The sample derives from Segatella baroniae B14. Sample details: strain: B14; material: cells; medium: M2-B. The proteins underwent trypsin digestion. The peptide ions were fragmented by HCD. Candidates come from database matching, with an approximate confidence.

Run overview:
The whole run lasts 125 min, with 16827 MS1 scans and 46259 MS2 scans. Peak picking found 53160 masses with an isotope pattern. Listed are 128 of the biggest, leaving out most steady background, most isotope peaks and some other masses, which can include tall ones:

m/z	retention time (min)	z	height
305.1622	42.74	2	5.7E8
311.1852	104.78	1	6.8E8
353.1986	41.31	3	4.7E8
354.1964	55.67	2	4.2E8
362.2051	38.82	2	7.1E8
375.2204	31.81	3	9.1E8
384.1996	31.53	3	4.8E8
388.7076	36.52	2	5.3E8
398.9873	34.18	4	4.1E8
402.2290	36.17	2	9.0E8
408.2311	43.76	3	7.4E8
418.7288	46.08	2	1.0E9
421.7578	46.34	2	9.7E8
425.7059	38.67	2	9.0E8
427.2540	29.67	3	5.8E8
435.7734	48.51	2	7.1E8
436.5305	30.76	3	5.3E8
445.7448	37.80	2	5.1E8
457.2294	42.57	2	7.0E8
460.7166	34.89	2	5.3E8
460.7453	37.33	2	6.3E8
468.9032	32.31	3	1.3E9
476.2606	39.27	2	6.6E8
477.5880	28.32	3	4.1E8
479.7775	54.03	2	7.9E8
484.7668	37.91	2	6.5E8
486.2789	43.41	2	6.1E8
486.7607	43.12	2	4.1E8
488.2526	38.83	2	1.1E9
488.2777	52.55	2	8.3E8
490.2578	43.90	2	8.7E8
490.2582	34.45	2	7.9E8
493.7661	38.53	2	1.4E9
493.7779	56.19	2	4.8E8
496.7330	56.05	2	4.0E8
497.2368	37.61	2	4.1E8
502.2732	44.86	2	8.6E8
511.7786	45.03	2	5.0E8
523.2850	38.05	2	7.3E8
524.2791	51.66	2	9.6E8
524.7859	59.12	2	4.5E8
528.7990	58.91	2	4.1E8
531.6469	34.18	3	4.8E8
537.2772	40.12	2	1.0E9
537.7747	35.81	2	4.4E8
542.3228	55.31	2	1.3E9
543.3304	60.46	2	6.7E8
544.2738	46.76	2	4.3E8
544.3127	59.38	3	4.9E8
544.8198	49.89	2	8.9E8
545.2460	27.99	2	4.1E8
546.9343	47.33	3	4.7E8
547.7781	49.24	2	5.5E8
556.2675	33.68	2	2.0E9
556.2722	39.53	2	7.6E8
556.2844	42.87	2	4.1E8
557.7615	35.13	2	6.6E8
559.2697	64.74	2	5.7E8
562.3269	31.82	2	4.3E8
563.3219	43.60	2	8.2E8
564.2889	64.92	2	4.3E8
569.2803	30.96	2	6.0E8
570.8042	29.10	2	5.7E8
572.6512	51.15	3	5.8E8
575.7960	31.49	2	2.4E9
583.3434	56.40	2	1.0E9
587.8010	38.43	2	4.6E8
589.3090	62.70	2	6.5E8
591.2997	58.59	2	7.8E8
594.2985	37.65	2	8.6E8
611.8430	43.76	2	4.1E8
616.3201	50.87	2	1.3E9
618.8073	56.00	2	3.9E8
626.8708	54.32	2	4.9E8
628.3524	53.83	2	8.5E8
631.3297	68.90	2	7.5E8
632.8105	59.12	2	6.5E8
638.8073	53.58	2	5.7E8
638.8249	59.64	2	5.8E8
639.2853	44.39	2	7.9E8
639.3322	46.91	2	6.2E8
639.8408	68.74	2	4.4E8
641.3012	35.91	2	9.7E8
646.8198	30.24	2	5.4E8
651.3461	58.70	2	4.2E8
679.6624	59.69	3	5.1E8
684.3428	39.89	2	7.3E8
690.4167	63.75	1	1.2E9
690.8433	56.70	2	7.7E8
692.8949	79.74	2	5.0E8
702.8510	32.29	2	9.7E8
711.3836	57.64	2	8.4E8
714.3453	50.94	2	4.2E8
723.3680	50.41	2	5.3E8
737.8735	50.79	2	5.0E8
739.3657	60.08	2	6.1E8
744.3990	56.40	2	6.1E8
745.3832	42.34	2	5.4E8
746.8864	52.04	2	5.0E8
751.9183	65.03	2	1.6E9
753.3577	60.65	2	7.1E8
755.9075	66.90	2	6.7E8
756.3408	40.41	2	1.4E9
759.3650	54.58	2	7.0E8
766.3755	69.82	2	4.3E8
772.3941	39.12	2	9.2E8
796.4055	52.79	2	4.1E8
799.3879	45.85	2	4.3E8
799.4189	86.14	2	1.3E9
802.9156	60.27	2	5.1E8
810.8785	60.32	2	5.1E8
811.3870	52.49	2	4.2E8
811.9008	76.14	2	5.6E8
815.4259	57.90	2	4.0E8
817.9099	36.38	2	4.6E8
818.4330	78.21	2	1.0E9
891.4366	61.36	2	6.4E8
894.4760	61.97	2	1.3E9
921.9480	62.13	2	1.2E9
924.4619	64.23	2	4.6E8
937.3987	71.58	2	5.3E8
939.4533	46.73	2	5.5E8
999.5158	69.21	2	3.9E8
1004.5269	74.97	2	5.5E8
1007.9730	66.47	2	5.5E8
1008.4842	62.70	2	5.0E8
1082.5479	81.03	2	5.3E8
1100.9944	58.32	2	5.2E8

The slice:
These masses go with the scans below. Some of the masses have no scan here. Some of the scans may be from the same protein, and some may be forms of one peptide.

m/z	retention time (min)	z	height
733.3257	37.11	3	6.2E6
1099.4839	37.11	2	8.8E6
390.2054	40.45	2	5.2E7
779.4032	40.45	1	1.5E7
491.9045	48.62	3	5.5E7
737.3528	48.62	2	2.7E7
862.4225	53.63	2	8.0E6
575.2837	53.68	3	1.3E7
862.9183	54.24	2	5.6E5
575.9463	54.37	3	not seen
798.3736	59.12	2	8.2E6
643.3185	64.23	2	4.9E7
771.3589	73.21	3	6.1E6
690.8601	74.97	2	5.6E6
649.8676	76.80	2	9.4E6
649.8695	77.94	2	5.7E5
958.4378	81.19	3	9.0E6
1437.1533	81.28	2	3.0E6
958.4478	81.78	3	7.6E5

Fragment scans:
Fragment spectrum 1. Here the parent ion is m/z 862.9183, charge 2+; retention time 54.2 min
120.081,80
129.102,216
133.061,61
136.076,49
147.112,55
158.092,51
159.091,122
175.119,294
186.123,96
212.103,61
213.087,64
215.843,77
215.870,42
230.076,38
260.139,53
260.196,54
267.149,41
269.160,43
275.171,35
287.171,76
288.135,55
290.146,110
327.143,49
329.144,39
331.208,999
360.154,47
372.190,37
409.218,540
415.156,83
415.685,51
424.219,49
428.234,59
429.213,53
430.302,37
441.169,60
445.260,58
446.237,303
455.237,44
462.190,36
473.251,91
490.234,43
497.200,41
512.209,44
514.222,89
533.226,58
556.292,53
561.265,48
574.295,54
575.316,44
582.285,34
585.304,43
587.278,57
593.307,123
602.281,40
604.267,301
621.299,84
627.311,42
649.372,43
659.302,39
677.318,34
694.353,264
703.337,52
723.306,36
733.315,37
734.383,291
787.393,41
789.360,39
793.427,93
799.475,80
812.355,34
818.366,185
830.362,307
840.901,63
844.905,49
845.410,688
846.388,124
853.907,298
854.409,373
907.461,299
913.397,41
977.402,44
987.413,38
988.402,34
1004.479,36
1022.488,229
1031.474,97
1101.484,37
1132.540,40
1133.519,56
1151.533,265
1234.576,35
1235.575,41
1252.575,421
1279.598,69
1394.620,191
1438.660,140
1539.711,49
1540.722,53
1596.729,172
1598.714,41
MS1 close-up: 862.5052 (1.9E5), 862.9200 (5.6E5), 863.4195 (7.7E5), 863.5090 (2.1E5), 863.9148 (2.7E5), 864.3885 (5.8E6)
Best candidate: KGTWTEDNVTFN(+0.98)GVR
Confidence: 0.99
Fragment annotation:
Imm-F: 120.081
y(1)-NH3: 158.092
Imm-W: 159.091
y(1): 175.119
b(2): 186.123
internal DN: 230.076
internal TW-CO: 260.139
b(3)-H2O: 269.160
b(3): 287.171
internal TW: 288.135
internal DNV: 329.144
y(3): 331.208
y(4)-NH3: 429.213
y(4): 446.237
b(4)-H2O: 455.237
b(4): 473.251
b(5)-H2O: 556.292
b(5): 574.295
y(5): 593.307
y(6)-NH3: 677.318
y(6): 694.353
b(6): 703.337
y(7): 793.427
b(7): 818.366
prec-H2O(2+): 853.907
prec-NH3(2+): 854.409
y(8): 907.461
y(9)-H2O: 1004.479
y(9): 1022.488
b(9): 1031.474
b(10): 1132.540
y(10)-H2O: 1133.519
y(10): 1151.533
y(11)-H2O: 1234.576
y(11)-H2O iso1: 1235.575
y(11): 1252.575
b(11): 1279.598
b(12): 1394.620
y(12): 1438.660
y(13): 1539.711
y(13) iso1: 1540.722
y(14): 1596.729

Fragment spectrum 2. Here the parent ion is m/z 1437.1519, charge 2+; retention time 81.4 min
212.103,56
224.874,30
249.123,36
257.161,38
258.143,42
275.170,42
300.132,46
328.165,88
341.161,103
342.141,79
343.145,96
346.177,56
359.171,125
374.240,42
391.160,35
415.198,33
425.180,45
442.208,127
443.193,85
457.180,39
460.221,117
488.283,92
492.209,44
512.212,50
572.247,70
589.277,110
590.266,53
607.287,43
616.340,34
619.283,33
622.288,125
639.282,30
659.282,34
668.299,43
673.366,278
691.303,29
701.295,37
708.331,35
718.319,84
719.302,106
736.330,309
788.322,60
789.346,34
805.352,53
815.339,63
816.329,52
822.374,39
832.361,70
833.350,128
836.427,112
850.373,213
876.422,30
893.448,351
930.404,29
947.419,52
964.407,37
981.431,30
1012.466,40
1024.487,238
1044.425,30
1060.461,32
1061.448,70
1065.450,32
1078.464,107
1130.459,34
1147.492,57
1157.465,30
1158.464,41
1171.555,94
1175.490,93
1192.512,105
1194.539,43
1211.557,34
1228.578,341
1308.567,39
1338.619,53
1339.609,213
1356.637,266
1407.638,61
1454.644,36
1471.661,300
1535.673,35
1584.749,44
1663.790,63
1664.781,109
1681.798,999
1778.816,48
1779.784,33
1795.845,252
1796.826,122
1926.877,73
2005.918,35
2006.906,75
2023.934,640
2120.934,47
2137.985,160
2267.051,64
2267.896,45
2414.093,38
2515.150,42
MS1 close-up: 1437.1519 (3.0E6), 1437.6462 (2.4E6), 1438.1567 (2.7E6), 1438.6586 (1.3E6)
Best candidate: NPFTFENPMNPIDQGFMGYGQNVQK
Confidence: 0.99
Fragment annotation:
b(2): 212.103
internal FT: 249.123
y(2)-H2O: 257.161
y(2)-NH3: 258.143
y(2): 275.170
internal GQN: 300.132
internal PFT-H2O: 328.165
b(3)-H2O: 341.161
b(3)-NH3: 342.141
internal NPM: 343.145
internal PFT: 346.177
b(3): 359.171
y(3): 374.240
internal FEN: 391.160
b(4)-H2O: 442.208
b(4)-NH3: 443.193
b(4): 460.221
y(4): 488.283
internal TFEN: 492.209
b(5)-H2O: 589.277
b(5)-NH3: 590.266
b(5): 607.287
y(5): 616.340
internal PFTFE: 622.288
y(6): 673.366
a(6): 708.331
b(6)-H2O: 718.319
b(6)-NH3: 719.302
b(6): 736.330
a(7): 822.374
b(7)-H2O: 832.361
b(7)-NH3: 833.350
y(7): 836.427
b(7): 850.373
y(8)-NH3: 876.422
y(8): 893.448
b(8)-NH3: 930.404
b(8): 947.419
y(18)(2+): 1012.466
y(9): 1024.487
b(9)-H2O: 1060.461
b(9)-NH3: 1061.448
b(9): 1078.464
y(10): 1171.555
b(10)-NH3: 1175.490
b(10): 1192.512
y(11)-NH3: 1211.557
y(11): 1228.578
y(12)-NH3: 1339.609
y(12): 1356.637
y(13)-NH3: 1454.644
y(13): 1471.661
y(14): 1584.749
y(15)-H2O: 1663.790
y(15)-NH3: 1664.781
y(15): 1681.798
y(16)-NH3: 1778.816
y(16): 1795.845
y(17): 1926.877
y(18)-H2O: 2005.918
y(18)-NH3: 2006.906
y(18): 2023.934
y(19)-NH3: 2120.934
y(19): 2137.985
y(21): 2414.093
y(22): 2515.150

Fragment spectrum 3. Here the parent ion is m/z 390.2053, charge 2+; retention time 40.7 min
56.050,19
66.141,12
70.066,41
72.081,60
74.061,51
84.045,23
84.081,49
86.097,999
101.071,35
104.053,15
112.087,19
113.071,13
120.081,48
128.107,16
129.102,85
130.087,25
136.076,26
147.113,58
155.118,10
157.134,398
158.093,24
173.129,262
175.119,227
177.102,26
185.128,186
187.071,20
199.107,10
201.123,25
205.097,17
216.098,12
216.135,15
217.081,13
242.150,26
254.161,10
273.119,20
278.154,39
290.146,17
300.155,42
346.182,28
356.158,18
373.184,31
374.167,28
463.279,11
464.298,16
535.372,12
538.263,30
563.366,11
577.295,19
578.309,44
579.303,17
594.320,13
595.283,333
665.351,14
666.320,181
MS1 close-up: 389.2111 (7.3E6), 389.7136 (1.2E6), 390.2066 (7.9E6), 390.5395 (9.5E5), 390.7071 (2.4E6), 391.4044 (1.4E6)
Best candidate: LAGFTDR
Confidence: 0.98
Fragment annotation:
Imm-T: 74.061
Imm-L/I: 86.097
Imm-R-NH3: 112.087
Imm-F: 120.081
a(2): 157.134
y(1)-NH3: 158.093
y(1): 175.119
internal GF-CO: 177.102
b(2): 185.128
internal GF: 205.097
internal TD: 217.081
b(3): 242.150
y(2)-NH3: 273.119
y(2): 290.146
y(3)-H2O: 373.184
y(3)-NH3: 374.167
y(4): 538.263
y(5): 595.283
y(6): 666.320

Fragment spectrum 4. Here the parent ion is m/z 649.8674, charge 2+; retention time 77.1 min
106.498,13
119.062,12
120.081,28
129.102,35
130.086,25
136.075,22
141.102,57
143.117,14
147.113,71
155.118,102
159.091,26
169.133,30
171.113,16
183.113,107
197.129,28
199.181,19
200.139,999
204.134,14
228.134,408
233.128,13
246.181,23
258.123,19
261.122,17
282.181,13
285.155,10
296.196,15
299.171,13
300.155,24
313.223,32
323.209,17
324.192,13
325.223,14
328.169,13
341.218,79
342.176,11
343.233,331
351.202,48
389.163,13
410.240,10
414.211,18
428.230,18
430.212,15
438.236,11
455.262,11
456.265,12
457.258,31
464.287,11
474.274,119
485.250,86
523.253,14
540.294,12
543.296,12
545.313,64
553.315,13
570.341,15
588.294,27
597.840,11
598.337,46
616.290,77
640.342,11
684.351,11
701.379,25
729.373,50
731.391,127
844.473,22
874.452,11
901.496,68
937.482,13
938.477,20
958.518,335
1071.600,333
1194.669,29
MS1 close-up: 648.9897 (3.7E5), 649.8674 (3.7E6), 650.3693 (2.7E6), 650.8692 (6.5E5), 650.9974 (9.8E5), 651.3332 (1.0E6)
Best candidate: NIIGGIWAMPVK
Confidence: 0.99
Fragment annotation:
y(1)-H2O: 129.102
y(1)-NH3: 130.086
internal IG-CO: 143.117
y(1): 147.113
Imm-W: 159.091
internal PV-CO: 169.133
internal IG: 171.113
internal PV: 197.129
a(2): 200.139
b(2): 228.134
y(2): 246.181
internal WA: 258.123
a(3): 313.223
b(3)-H2O: 323.209
b(3)-NH3: 324.192
y(3)-H2O: 325.223
internal MPV: 328.169
b(3): 341.218
y(3): 343.233
internal WAM: 389.163
internal GGIW: 414.211
internal GIWA: 428.230
b(5)-NH3: 438.236
b(5): 455.262
y(4)-H2O: 456.265
y(4): 474.274
y(5): 545.313
y(6): 731.391
y(7): 844.473
y(8): 901.496
y(9): 958.518
y(10): 1071.600

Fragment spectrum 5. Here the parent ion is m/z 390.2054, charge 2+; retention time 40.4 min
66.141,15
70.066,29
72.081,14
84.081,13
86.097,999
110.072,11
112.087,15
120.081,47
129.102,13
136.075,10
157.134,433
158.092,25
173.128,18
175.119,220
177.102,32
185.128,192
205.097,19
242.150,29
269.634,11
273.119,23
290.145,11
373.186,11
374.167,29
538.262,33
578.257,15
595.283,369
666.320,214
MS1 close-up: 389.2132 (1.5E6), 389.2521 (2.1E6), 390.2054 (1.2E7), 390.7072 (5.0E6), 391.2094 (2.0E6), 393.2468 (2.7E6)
Same precursor as scan 3 and at about the same time. Recurring here: scan 3's b(2), b(3), y(1), y(2), y(4), y(5) and y(6).
Best candidate: LAGFTDR
Confidence: 0.99
Fragment annotation:
Imm-L/I: 86.097
Imm-R-NH3: 112.087
Imm-F: 120.081
a(2): 157.134
y(1)-NH3: 158.092
y(1): 175.119
internal GF-CO: 177.102
b(2): 185.128
internal GF: 205.097
b(3): 242.150
y(4)(2+): 269.634
y(2)-NH3: 273.119
y(2): 290.145
y(3)-H2O: 373.186
y(3)-NH3: 374.167
y(4): 538.262
y(5)-NH3: 578.257
y(5): 595.283
y(6): 666.320

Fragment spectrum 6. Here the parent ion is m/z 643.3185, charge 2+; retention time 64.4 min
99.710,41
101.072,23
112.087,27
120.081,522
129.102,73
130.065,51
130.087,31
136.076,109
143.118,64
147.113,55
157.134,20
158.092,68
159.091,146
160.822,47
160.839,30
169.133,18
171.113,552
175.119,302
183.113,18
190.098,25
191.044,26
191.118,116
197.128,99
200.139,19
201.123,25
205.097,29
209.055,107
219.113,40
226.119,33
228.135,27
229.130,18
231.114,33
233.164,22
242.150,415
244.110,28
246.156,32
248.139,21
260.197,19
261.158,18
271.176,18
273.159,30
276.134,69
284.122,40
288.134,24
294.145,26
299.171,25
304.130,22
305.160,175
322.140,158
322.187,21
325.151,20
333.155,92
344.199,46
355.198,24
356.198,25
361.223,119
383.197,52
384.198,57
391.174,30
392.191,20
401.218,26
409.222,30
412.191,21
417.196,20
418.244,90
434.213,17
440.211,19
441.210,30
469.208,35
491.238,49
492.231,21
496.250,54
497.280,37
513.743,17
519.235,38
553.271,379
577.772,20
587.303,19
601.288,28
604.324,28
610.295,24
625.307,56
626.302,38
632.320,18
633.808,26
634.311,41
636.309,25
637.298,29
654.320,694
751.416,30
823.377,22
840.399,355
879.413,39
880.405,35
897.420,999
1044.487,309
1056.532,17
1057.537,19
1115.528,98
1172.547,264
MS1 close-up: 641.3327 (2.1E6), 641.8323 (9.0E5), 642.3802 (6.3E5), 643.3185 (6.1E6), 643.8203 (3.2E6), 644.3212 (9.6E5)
Best candidate: IGAFGWTGSYAR
Confidence: 0.99
Fragment annotation:
Imm-R-NH3: 112.087
Imm-F: 120.081
Imm-Y: 136.076
a(2): 143.118
y(1)-NH3: 158.092
Imm-W: 159.091
b(2): 171.113
y(1): 175.119
internal AF-CO: 191.118
internal FG: 205.097
internal AF: 219.113
y(2)-NH3: 229.130
b(3): 242.150
internal GW: 244.110
y(2): 246.156
internal GAF: 276.134
internal WT: 288.134
internal SYA-H2O: 304.130
internal SYA: 322.140
internal GAFG: 333.155
internal FGW: 391.174
y(3)-NH3: 392.191
y(3): 409.222
y(7)-NH3(2+): 412.191
y(8)-H2O(2+): 440.211
y(4): 496.250
y(9)-H2O(2+): 513.743
y(5): 553.271
y(11)-H2O(2+): 577.772
a(6): 604.324
b(6): 632.320
prec-H2O(2+): 634.311
y(6)-H2O: 636.309
y(6)-NH3: 637.298
y(6): 654.320
y(7)-NH3: 823.377
y(7): 840.399
y(8)-H2O: 879.413
y(8): 897.420
y(9): 1044.487
y(10): 1115.528
y(11): 1172.547

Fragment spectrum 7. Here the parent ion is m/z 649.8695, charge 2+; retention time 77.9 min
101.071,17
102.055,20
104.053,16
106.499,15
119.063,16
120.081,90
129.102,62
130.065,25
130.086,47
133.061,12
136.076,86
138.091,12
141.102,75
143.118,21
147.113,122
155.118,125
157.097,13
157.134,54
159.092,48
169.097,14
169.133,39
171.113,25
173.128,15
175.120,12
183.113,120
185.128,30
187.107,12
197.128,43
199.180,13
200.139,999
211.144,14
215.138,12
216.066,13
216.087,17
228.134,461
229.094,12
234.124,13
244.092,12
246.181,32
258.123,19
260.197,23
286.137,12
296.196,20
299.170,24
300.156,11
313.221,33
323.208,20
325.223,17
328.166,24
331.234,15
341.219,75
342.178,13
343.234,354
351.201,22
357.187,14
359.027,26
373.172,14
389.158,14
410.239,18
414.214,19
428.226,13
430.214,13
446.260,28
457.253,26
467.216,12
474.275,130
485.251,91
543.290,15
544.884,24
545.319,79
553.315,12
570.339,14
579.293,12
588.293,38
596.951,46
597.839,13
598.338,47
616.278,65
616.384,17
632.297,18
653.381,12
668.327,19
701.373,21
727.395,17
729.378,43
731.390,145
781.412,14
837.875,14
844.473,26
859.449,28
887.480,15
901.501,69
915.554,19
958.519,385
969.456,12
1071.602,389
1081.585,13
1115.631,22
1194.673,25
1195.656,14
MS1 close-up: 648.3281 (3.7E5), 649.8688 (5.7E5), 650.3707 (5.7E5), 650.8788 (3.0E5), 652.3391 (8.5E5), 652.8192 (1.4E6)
The same precursor as scan 4. Recurring here: that scan's y(2), y(3), y(4), y(6), y(7), y(8), y(9) and y(10).
Best candidate: NIIGGIWAMPVK
Confidence: 0.99
Fragment annotation:
Imm-M: 104.053
y(1)-H2O: 129.102
y(1)-NH3: 130.086
internal IG-CO: 143.118
y(1): 147.113
Imm-W: 159.092
internal PV-CO: 169.133
internal IG: 171.113
internal PV: 197.128
a(2): 200.139
b(2): 228.134
y(2): 246.181
internal WA: 258.123
a(3): 313.221
b(3)-H2O: 323.208
y(3)-H2O: 325.223
internal MPV: 328.166
b(3): 341.219
y(3): 343.234
internal GGIW: 414.214
y(4)-NH3: 457.253
y(4): 474.275
y(6): 731.390
y(7): 844.473
y(8): 901.501
y(9): 958.519
y(10): 1071.602

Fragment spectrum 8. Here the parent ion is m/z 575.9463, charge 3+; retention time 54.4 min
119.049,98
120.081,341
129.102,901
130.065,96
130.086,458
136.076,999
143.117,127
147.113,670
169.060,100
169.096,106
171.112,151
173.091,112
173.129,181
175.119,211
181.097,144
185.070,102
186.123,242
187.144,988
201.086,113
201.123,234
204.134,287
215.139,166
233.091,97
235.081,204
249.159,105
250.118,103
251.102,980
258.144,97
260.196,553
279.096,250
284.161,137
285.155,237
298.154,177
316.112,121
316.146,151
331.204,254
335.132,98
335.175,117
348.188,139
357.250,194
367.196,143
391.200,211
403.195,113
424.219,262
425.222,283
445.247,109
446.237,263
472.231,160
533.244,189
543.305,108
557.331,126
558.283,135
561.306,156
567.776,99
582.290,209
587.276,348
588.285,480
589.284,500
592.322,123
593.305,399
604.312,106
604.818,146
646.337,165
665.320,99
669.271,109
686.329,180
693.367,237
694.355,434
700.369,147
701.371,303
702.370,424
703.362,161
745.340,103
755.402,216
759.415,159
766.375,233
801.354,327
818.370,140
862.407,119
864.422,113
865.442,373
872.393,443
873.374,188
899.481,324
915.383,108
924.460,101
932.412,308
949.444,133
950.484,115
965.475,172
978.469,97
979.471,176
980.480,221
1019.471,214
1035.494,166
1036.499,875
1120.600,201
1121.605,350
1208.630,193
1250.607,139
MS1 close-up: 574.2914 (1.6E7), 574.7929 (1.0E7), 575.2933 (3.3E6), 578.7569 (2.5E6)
Best candidate: KGTWTEDNVTFN(+0.98)GVR as its M+1 isotope
Confidence: 0.85
Not ruled out: something else, 0.15
Fragment annotation:
Imm-F: 120.081
b(2)-NH3: 169.096
y(1): 175.119
b(2): 186.123
y(4): 446.237
y(5): 593.305
y(6): 694.355
b(7): 818.370
b(8)-NH3: 915.383
b(8): 932.412

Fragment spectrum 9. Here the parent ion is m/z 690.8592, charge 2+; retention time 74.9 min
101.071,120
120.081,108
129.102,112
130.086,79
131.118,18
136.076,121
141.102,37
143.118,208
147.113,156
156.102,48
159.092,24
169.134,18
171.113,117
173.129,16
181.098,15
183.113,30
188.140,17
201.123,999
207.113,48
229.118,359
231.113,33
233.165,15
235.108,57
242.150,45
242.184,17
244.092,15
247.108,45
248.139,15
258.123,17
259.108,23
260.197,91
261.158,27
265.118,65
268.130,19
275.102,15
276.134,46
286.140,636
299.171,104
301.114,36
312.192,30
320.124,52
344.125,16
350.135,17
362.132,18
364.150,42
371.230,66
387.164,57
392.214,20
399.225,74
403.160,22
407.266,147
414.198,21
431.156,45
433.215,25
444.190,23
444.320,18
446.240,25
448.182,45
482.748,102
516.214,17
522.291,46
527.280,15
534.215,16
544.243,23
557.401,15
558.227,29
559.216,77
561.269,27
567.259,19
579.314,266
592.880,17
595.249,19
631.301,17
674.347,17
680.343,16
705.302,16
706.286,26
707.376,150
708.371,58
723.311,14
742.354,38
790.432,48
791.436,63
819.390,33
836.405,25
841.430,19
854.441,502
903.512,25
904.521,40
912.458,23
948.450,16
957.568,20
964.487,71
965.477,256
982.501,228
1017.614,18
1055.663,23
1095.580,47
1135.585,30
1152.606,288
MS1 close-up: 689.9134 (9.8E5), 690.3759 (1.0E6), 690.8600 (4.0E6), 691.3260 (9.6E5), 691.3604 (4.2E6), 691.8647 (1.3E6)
Best candidate: DIGLQFQGDFLK
Confidence: 0.99
Fragment annotation:
Imm-Q: 101.071
Imm-F: 120.081
y(1)-H2O: 129.102
y(1)-NH3: 130.086
internal IG-CO: 143.118
y(1): 147.113
internal IG: 171.113
a(2): 201.123
b(2): 229.118
internal FL-CO: 233.165
internal LQ: 242.150
internal QF-CO: 248.139
y(2): 260.197
internal FL: 261.158
b(3)-H2O: 268.130
internal QF: 276.134
b(3): 286.140
internal GLQ: 299.171
internal QGD: 301.114
internal GDF: 320.124
a(4): 371.230
b(4): 399.225
y(3): 407.266
internal GLQF: 446.240
internal FQGD: 448.182
y(8)-H2O(2+): 482.748
y(4): 522.291
b(5): 527.280
y(5): 579.314
b(6): 674.347
y(6): 707.376
y(7): 854.441
y(8)-H2O: 964.487
y(8)-NH3: 965.477
y(8): 982.501
y(9): 1095.580
y(10)-NH3: 1135.585
y(10): 1152.606
Further peaks fit a co-eluting peptide: YAELLGEVLGSTK, charge 2, m/z 690.37; its peaks: b(2) 235.108, b(3) 364.150, y(4) 392.214, y(8) 790.432, y(9) 903.512

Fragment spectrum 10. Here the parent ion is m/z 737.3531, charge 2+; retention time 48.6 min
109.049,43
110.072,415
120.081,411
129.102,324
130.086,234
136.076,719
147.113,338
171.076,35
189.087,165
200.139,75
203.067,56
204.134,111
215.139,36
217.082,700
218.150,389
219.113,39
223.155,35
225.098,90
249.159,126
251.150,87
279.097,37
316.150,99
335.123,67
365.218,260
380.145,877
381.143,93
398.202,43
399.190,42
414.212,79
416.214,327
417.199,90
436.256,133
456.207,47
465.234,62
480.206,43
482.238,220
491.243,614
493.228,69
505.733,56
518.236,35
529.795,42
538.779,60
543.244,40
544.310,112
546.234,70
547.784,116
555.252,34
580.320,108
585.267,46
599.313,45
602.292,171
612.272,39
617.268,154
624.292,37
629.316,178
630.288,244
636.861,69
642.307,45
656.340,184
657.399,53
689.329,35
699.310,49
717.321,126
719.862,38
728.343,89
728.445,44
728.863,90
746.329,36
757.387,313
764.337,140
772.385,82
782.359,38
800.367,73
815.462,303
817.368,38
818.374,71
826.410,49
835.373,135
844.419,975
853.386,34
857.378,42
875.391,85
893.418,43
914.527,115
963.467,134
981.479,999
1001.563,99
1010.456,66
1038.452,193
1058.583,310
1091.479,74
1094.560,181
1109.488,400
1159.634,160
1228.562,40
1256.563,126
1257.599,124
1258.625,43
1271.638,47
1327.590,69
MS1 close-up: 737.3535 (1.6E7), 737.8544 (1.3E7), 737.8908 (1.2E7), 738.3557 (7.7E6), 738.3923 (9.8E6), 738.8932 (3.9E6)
Best candidate: SEYIHSTGYAFAK
Confidence: 0.99
Fragment annotation:
Imm-H: 110.072
Imm-F: 120.081
y(1)-H2O: 129.102
y(1)-NH3: 130.086
Imm-Y: 136.076
y(1): 147.113
a(2): 189.087
y(2)-H2O: 200.139
b(2): 217.082
y(2): 218.150
internal AF: 219.113
internal IH-CO: 223.155
internal HS: 225.098
internal IH: 251.150
y(3): 365.218
b(3): 380.145
internal YIH: 414.212
y(4): 436.256
a(4): 465.234
y(9)-H2O(2+): 482.238
y(9)(2+): 491.243
b(4): 493.228
y(10)-H2O(2+): 538.779
y(10)(2+): 547.784
b(10)(2+): 555.252
y(5): 599.313
a(5): 602.292
b(5)-H2O: 612.272
y(11)(2+): 629.316
b(5): 630.288
y(6): 656.340
a(6): 689.329
b(6)-H2O: 699.310
b(6): 717.321
prec-H2O(2+): 728.343
y(7): 757.387
b(7): 818.374
y(8)-H2O: 826.410
y(8): 844.419
b(8)-H2O: 857.378
b(8): 875.391
y(9)-H2O: 963.467
y(9): 981.479
a(9): 1010.456
b(9): 1038.452
b(10)-H2O: 1091.479
y(10): 1094.560
b(10): 1109.488
a(11): 1228.562
b(11): 1256.563
b(12): 1327.590
Further peaks fit a co-eluting peptide: SDLTGSVSALKPDGK, charge 2, m/z 737.89; its peaks: b(2) 203.067, y(2) 204.134, b(3) 316.150, y(4) 416.214, b(4) 417.199, y(5) 544.310, y(8) 815.462, y(9) 914.527, y(10) 1001.563, y(11) 1058.583, y(12) 1159.634, b(13) 1271.638

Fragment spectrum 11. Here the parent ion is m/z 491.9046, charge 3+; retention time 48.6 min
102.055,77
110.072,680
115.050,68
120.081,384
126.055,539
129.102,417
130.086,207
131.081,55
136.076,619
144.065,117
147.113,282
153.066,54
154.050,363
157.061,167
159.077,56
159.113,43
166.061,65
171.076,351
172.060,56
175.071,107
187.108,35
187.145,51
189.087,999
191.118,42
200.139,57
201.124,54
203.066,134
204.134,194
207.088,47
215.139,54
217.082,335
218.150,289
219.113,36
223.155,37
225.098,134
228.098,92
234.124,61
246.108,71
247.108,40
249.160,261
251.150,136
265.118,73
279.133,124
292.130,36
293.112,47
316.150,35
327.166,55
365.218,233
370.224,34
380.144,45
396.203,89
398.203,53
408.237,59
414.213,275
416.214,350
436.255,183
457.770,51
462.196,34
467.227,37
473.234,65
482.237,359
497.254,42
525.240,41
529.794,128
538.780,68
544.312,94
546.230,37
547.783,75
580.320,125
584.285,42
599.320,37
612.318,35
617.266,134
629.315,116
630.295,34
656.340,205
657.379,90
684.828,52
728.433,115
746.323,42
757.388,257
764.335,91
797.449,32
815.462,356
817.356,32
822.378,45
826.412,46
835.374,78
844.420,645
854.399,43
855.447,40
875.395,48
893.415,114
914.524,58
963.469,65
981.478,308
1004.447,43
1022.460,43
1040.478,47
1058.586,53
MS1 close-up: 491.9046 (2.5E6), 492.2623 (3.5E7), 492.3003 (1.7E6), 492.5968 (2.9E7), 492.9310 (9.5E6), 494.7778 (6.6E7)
The same neutral mass as scan 10, at another charge and at about the same time. The peaks in common include scan 10's y(4), y(5), y(6), y(7), y(8), y(9), y(10)(2+) and y(11)(2+).
Best candidate: SEYIHSTGYAFAK
Confidence: 0.99
Fragment annotation:
Imm-E: 102.055
Imm-H: 110.072
Imm-F: 120.081
y(1)-H2O: 129.102
y(1)-NH3: 130.086
internal TG-CO: 131.081
Imm-Y: 136.076
y(1): 147.113
internal TG: 159.077
a(2): 189.087
internal AF-CO: 191.118
y(2)-H2O: 200.139
y(2)-NH3: 201.124
internal HS-H2O: 207.088
b(2): 217.082
y(2): 218.150
internal AF: 219.113
internal IH-CO: 223.155
internal HS: 225.098
internal STG-H2O: 228.098
internal STG: 246.108
internal IH: 251.150
internal EY-CO: 265.118
internal GYA: 292.130
internal EY: 293.112
y(3): 365.218
b(3): 380.144
internal YIH: 414.213
y(4): 436.255
y(9)-H2O(2+): 482.237
y(10)-H2O(2+): 538.780
y(10)(2+): 547.783
y(5): 599.320
y(11)(2+): 629.315
y(6): 656.340
y(12)-H2O(2+): 684.828
y(7): 757.388
y(8)-H2O: 826.412
y(8): 844.420
b(8): 875.395
y(9)-H2O: 963.469
y(9): 981.478
Further peaks fit a co-eluting peptide: SDLTGSVSALKPDGK, charge 3, m/z 492.26; its peaks: b(2) 203.066, y(2) 204.134, b(3) 316.150, y(4) 416.214, y(5) 544.312, y(7) 728.433, y(8) 815.462, y(9) 914.524, y(11) 1058.586

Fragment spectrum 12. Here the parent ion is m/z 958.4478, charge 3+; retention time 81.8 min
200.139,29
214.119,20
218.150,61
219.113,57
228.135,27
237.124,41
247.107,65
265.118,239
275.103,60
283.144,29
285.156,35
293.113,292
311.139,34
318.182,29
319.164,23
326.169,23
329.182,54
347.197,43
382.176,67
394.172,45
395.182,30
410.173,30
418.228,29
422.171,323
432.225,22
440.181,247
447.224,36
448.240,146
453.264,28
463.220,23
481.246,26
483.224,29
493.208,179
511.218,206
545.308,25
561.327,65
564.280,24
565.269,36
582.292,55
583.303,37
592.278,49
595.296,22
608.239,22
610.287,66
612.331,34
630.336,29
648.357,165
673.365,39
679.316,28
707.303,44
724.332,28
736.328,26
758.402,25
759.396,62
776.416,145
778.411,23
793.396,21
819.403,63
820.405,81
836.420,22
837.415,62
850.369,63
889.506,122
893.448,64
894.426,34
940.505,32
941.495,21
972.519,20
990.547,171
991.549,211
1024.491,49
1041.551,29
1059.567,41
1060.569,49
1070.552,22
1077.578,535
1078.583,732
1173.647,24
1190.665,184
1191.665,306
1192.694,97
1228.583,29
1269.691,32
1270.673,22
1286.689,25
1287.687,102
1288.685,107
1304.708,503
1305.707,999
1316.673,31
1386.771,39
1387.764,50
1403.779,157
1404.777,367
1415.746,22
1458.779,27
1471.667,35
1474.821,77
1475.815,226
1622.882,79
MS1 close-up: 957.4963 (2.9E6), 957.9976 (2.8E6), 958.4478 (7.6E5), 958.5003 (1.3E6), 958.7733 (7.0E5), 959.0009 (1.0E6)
Same neutral mass as scan 2, at another charge and at about the same time. The peaks in common include scan 2's b(6), b(7), y(6), y(7), y(8), y(9), y(11) and y(13).
Best candidate: NPFTFENPMNPIDQGFMGYGQNVQK
Confidence: 0.90
Fragment annotation:
y(8)(2+): 447.224
y(6): 673.365
b(6): 736.328
y(7)-NH3: 819.403
y(7): 836.420
b(7): 850.369
y(8): 893.448
y(9): 1024.491
y(11): 1228.583
y(13): 1471.667
Further peaks fit a co-eluting peptide: EYFAVNLSTLQSLTEAK, charge 2, m/z 957.50; its peaks: y(2) 218.150, b(2) 293.113, b(3) 440.181, y(4) 448.240, b(4) 511.218, y(5) 561.327, b(5) 610.287, y(6) 648.357, b(6) 724.332, y(7) 776.416, b(7) 837.415, y(9) 990.547, y(10) 1077.578, y(11) 1190.665, y(12) 1304.708, y(13) 1403.779, y(14) 1474.821

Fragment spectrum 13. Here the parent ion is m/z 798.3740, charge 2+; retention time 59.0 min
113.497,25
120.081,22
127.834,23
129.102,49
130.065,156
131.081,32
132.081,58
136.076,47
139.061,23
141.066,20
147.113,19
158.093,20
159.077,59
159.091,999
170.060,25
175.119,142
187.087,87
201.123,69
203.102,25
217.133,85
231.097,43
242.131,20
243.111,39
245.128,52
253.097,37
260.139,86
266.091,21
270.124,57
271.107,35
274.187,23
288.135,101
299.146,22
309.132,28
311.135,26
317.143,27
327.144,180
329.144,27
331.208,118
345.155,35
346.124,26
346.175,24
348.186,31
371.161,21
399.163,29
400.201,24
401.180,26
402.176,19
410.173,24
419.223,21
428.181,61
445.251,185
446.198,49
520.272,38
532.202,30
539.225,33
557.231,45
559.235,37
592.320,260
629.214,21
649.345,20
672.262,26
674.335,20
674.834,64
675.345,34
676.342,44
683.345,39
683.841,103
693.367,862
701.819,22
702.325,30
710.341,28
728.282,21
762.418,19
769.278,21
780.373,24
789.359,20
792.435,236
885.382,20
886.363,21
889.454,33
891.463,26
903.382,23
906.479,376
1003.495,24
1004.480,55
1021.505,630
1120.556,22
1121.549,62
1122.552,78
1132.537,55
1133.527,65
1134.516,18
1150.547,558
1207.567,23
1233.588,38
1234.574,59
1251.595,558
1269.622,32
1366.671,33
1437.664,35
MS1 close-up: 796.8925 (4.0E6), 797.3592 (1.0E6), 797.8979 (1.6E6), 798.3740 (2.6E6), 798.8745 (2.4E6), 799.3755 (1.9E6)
Best candidate: GTWTEDNVTFNGVR
Confidence: 0.99
Fragment annotation:
Imm-F: 120.081
a(2): 131.081
b(2)-H2O: 141.066
y(1)-NH3: 158.093
b(2): 159.077
Imm-W: 159.091
y(1): 175.119
internal VT: 201.123
internal TE-CO: 203.102
internal TE: 231.097
internal TW-CO: 260.139
internal TW-H2O: 270.124
y(2): 274.187
internal TW: 288.135
b(3)-H2O: 327.144
internal DNV: 329.144
y(3): 331.208
b(3): 345.155
internal TED: 346.124
y(4): 445.251
internal WTED: 532.202
b(5)-H2O: 557.231
y(5): 592.320
b(6)-H2O: 672.262
y(6)-NH3: 676.342
y(6): 693.367
y(12)-H2O(2+): 710.341
y(7): 792.435
b(8)-NH3: 886.363
y(8)-NH3: 889.454
b(8): 903.382
y(8): 906.479
y(9)-H2O: 1003.495
y(9)-NH3: 1004.480
y(9): 1021.505
y(10)-H2O: 1132.537
y(10)-NH3: 1133.527
y(10): 1150.547
y(11)-H2O: 1233.588
y(11)-NH3: 1234.574
y(11): 1251.595
y(12): 1437.664

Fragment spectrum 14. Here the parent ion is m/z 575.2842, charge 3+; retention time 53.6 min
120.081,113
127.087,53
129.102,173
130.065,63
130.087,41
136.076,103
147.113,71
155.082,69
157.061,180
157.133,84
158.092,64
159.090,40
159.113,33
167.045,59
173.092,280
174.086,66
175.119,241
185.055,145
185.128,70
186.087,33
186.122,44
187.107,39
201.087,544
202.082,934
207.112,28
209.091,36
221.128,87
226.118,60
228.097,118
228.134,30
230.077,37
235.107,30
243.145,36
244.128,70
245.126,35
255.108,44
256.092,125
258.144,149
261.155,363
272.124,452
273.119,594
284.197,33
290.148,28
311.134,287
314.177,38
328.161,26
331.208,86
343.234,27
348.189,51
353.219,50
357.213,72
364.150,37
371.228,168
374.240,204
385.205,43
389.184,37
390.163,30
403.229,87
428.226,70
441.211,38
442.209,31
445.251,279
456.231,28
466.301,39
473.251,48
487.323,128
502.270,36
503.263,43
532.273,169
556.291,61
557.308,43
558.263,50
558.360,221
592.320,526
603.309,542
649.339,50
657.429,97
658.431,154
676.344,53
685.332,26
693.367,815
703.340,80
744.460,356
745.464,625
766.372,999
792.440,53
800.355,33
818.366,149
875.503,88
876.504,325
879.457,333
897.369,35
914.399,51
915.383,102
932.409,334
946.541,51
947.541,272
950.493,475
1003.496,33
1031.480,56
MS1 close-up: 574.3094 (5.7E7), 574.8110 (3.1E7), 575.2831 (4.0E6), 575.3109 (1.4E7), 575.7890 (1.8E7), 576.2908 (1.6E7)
Compared with scan 1, the neutral mass is about 0.99 Da lighter. Shared peaks include scan 1's b(2), b(4), b(6), b(7), b(9), y(1) and y(3). Moved by the same mass: scan 1's y(4) to 445.251, y(5) to 592.320, y(6) to 693.367, y(7) to 792.440.
Best candidate: KGTWTEDNVTFNGVR
Confidence: 0.99
Fragment annotation:
Imm-F: 120.081
y(1)-NH3: 158.092
Imm-W: 159.090
y(1): 175.119
b(2): 186.122
y(3): 331.208
internal VTF: 348.189
internal TWT: 389.184
y(4)-NH3: 428.226
y(4): 445.251
b(4): 473.251
b(5)-H2O: 556.291
y(5): 592.320
y(6)-NH3: 676.344
b(6)-H2O: 685.332
y(6): 693.367
b(6): 703.340
y(7): 792.440
b(7)-H2O: 800.355
b(7): 818.366
b(8)-H2O: 914.399
b(8)-NH3: 915.383
b(8): 932.409
y(9)-H2O: 1003.496
b(9): 1031.480
Further peaks fit a co-eluting peptide: SNAMSVALINK, charge 2, m/z 574.31; its peaks: y(1) 147.113, b(2) 202.082, y(2) 261.155, b(3) 273.119, y(3) 374.240, y(4) 487.323, y(5) 558.360, y(6) 657.429, y(7) 744.460, y(8) 875.503, y(9) 946.541

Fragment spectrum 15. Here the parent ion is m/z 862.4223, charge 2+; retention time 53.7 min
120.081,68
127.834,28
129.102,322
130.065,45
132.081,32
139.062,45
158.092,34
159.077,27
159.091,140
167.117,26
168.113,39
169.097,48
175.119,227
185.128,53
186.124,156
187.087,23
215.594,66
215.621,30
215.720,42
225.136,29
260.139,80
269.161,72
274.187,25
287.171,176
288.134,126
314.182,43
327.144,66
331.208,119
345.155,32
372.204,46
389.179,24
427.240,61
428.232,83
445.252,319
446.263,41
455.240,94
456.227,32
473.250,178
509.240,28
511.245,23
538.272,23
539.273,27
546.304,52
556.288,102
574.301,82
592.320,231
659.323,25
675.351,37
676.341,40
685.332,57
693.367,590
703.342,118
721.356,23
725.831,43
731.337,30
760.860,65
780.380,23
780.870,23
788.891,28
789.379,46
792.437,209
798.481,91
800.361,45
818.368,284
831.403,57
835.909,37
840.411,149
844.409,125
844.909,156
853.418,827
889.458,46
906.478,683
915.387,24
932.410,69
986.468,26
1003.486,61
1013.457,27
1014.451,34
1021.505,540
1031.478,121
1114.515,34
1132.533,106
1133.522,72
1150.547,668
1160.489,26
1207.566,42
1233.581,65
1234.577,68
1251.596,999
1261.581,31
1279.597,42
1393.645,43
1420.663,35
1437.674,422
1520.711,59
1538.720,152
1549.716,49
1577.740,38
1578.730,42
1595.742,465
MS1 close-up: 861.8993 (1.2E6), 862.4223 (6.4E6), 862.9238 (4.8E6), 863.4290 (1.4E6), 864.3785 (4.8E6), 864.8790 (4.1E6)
The same neutral mass as scan 14, at another charge and at about the same time. Shared peaks include that scan's b(8), b(9), y(1), y(3), y(4), y(5), y(6) and y(7).
Best candidate: KGTWTEDNVTFNGVR
Confidence: 0.99
Fragment annotation:
Imm-F: 120.081
y(1)-NH3: 158.092
internal GT: 159.077
Imm-W: 159.091
b(2)-H2O: 168.113
b(2)-NH3: 169.097
y(1): 175.119
b(2): 186.124
internal TW-CO: 260.139
b(3)-H2O: 269.161
y(2): 274.187
b(3): 287.171
internal TW: 288.134
y(3)-NH3: 314.182
internal GTW-H2O: 327.144
y(3): 331.208
internal GTW: 345.155
internal TWT: 389.179
y(4)-H2O: 427.240
y(4): 445.252
b(4)-H2O: 455.240
b(4)-NH3: 456.227
b(4): 473.250
a(5): 546.304
b(5)-H2O: 556.288
b(5): 574.301
y(5): 592.320
y(6)-H2O: 675.351
y(6)-NH3: 676.341
b(6)-H2O: 685.332
y(6): 693.367
b(6): 703.342
b(13)(2+): 725.831
y(13)-H2O(2+): 760.860
y(7): 792.437
b(7)-H2O: 800.361
b(7): 818.368
prec-H2O(2+): 853.418
y(8)-NH3: 889.458
y(8): 906.478
b(8)-NH3: 915.387
b(8): 932.410
y(9)-H2O: 1003.486
b(9)-NH3: 1014.451
y(9): 1021.505
b(9): 1031.478
b(10)-H2O: 1114.515
b(10): 1132.533
y(10)-NH3: 1133.522
y(10): 1150.547
y(11)-H2O: 1233.581
y(11)-NH3: 1234.577
y(11): 1251.596
b(11)-H2O: 1261.581
b(11): 1279.597
b(12): 1393.645
y(12): 1437.674
y(13)-H2O: 1520.711
y(13): 1538.720
b(14): 1549.716
y(14)-H2O: 1577.740
y(14)-NH3: 1578.730
y(14): 1595.742

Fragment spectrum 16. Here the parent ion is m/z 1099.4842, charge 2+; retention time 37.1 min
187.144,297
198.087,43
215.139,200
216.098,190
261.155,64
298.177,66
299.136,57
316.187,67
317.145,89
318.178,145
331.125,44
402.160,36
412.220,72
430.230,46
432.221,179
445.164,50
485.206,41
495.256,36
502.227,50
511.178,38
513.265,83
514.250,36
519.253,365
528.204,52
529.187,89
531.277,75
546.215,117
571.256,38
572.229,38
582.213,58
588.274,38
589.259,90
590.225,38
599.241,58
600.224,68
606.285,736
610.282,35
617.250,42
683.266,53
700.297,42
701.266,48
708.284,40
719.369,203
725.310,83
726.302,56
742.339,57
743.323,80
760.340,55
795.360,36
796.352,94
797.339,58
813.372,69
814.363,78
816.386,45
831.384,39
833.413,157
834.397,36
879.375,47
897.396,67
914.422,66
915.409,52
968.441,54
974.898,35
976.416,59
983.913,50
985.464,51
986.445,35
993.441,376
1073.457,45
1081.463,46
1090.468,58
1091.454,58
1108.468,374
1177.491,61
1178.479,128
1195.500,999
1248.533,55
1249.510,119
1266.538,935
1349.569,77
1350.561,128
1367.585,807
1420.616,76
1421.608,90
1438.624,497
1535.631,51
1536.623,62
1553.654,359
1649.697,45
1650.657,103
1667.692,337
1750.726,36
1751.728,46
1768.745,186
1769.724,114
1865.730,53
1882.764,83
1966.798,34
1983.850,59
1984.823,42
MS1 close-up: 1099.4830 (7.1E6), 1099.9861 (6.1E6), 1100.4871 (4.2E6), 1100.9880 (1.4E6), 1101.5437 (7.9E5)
Best candidate: TLTNTNDATASDC(+57.02)NLSSNGNK
Confidence: 0.99
Fragment annotation:
a(2): 187.144
internal TN-H2O: 198.087
b(2): 215.139
internal TN: 216.098
y(2): 261.155
b(3)-H2O: 298.177
internal TNT-H2O: 299.136
b(3): 316.187
internal TNT: 317.145
y(3): 318.178
internal TND: 331.125
internal TNDA: 402.160
b(4)-H2O: 412.220
b(4): 430.230
y(4): 432.221
internal NTND: 445.164
y(5)-NH3: 502.227
b(5)-H2O: 513.265
b(5)-NH3: 514.250
y(5): 519.253
b(5): 531.277
y(6)-H2O: 588.274
y(6)-NH3: 589.259
y(6): 606.285
y(7): 719.369
b(7)-H2O: 742.339
b(7)-NH3: 743.323
b(8)-H2O: 813.372
b(8)-NH3: 814.363
y(8)-NH3: 816.386
b(8): 831.384
y(8): 833.413
b(9)-H2O: 914.422
b(9)-NH3: 915.409
y(9)-NH3: 976.416
y(19)-NH3(2+): 983.913
b(10)-H2O: 985.464
b(10)-NH3: 986.445
y(9): 993.441
y(10): 1108.468
y(11)-H2O: 1177.491
y(11)-NH3: 1178.479
y(11): 1195.500
y(12)-H2O: 1248.533
y(12)-NH3: 1249.510
y(12): 1266.538
y(13)-H2O: 1349.569
y(13)-NH3: 1350.561
y(13): 1367.585
y(14)-H2O: 1420.616
y(14)-NH3: 1421.608
y(14): 1438.624
y(15)-H2O: 1535.631
y(15)-NH3: 1536.623
y(15): 1553.654
y(16)-NH3: 1650.657
y(16): 1667.692
y(17)-H2O: 1750.726
y(17)-NH3: 1751.728
y(17): 1768.745
y(19)-NH3: 1966.798

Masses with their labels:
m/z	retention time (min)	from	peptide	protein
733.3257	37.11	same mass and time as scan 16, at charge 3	TLTNTNDATASDC(+57.02)NLSSNGNK	OprO/OprP family protein (D8DWY9)
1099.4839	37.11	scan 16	TLTNTNDATASDC(+57.02)NLSSNGNK	OprO/OprP family protein (D8DWY9)
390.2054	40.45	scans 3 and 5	LAGFTDR	OprO/OprP family protein (D8DWY9)
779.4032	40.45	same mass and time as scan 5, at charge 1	LAGFTDR	OprO/OprP family protein (D8DWY9)
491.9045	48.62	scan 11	SEYIHSTGYAFAK	OprO/OprP family protein (D8DWY9)
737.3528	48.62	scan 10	SEYIHSTGYAFAK	OprO/OprP family protein (D8DWY9)
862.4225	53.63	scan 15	KGTWTEDNVTFNGVR	OprO/OprP family protein (D8DWY9)
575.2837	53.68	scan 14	KGTWTEDNVTFNGVR	OprO/OprP family protein (D8DWY9)
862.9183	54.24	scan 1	KGTWTEDNVTFN(+0.98)GVR	OprO/OprP family protein (D8DWY9)
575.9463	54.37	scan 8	KGTWTEDNVTFN(+0.98)GVR as its M+1 isotope	OprO/OprP family protein (D8DWY9)
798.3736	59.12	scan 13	GTWTEDNVTFNGVR	OprO/OprP family protein (D8DWY9)
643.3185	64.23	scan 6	IGAFGWTGSYAR	OprO/OprP family protein (D8DWY9)
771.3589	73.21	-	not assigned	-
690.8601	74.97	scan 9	DIGLQFQGDFLK	OprO/OprP family protein (D8DWY9)
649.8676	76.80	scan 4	NIIGGIWAMPVK	OprO/OprP family protein (D8DWY9)
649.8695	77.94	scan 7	NIIGGIWAMPVK	OprO/OprP family protein (D8DWY9)
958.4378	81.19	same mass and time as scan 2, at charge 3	NPFTFENPMNPIDQGFMGYGQNVQK	OprO/OprP family protein (D8DWY9)
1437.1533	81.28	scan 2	NPFTFENPMNPIDQGFMGYGQNVQK	OprO/OprP family protein (D8DWY9)
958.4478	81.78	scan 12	NPFTFENPMNPIDQGFMGYGQNVQK	OprO/OprP family protein (D8DWY9)

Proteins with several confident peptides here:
- Scans 1, 2, 3, 4, 5, 6, 7, 8, 9, 10, 11, 12, 13, 14, 15 and 16: 9 peptides of OprO/OprP family protein (PBR_2217, D8DWY9, Segatella baroniae). These scans cover residues 113-144, 154-165, 195-206, 210-236 and 258-291 of its 372 residues.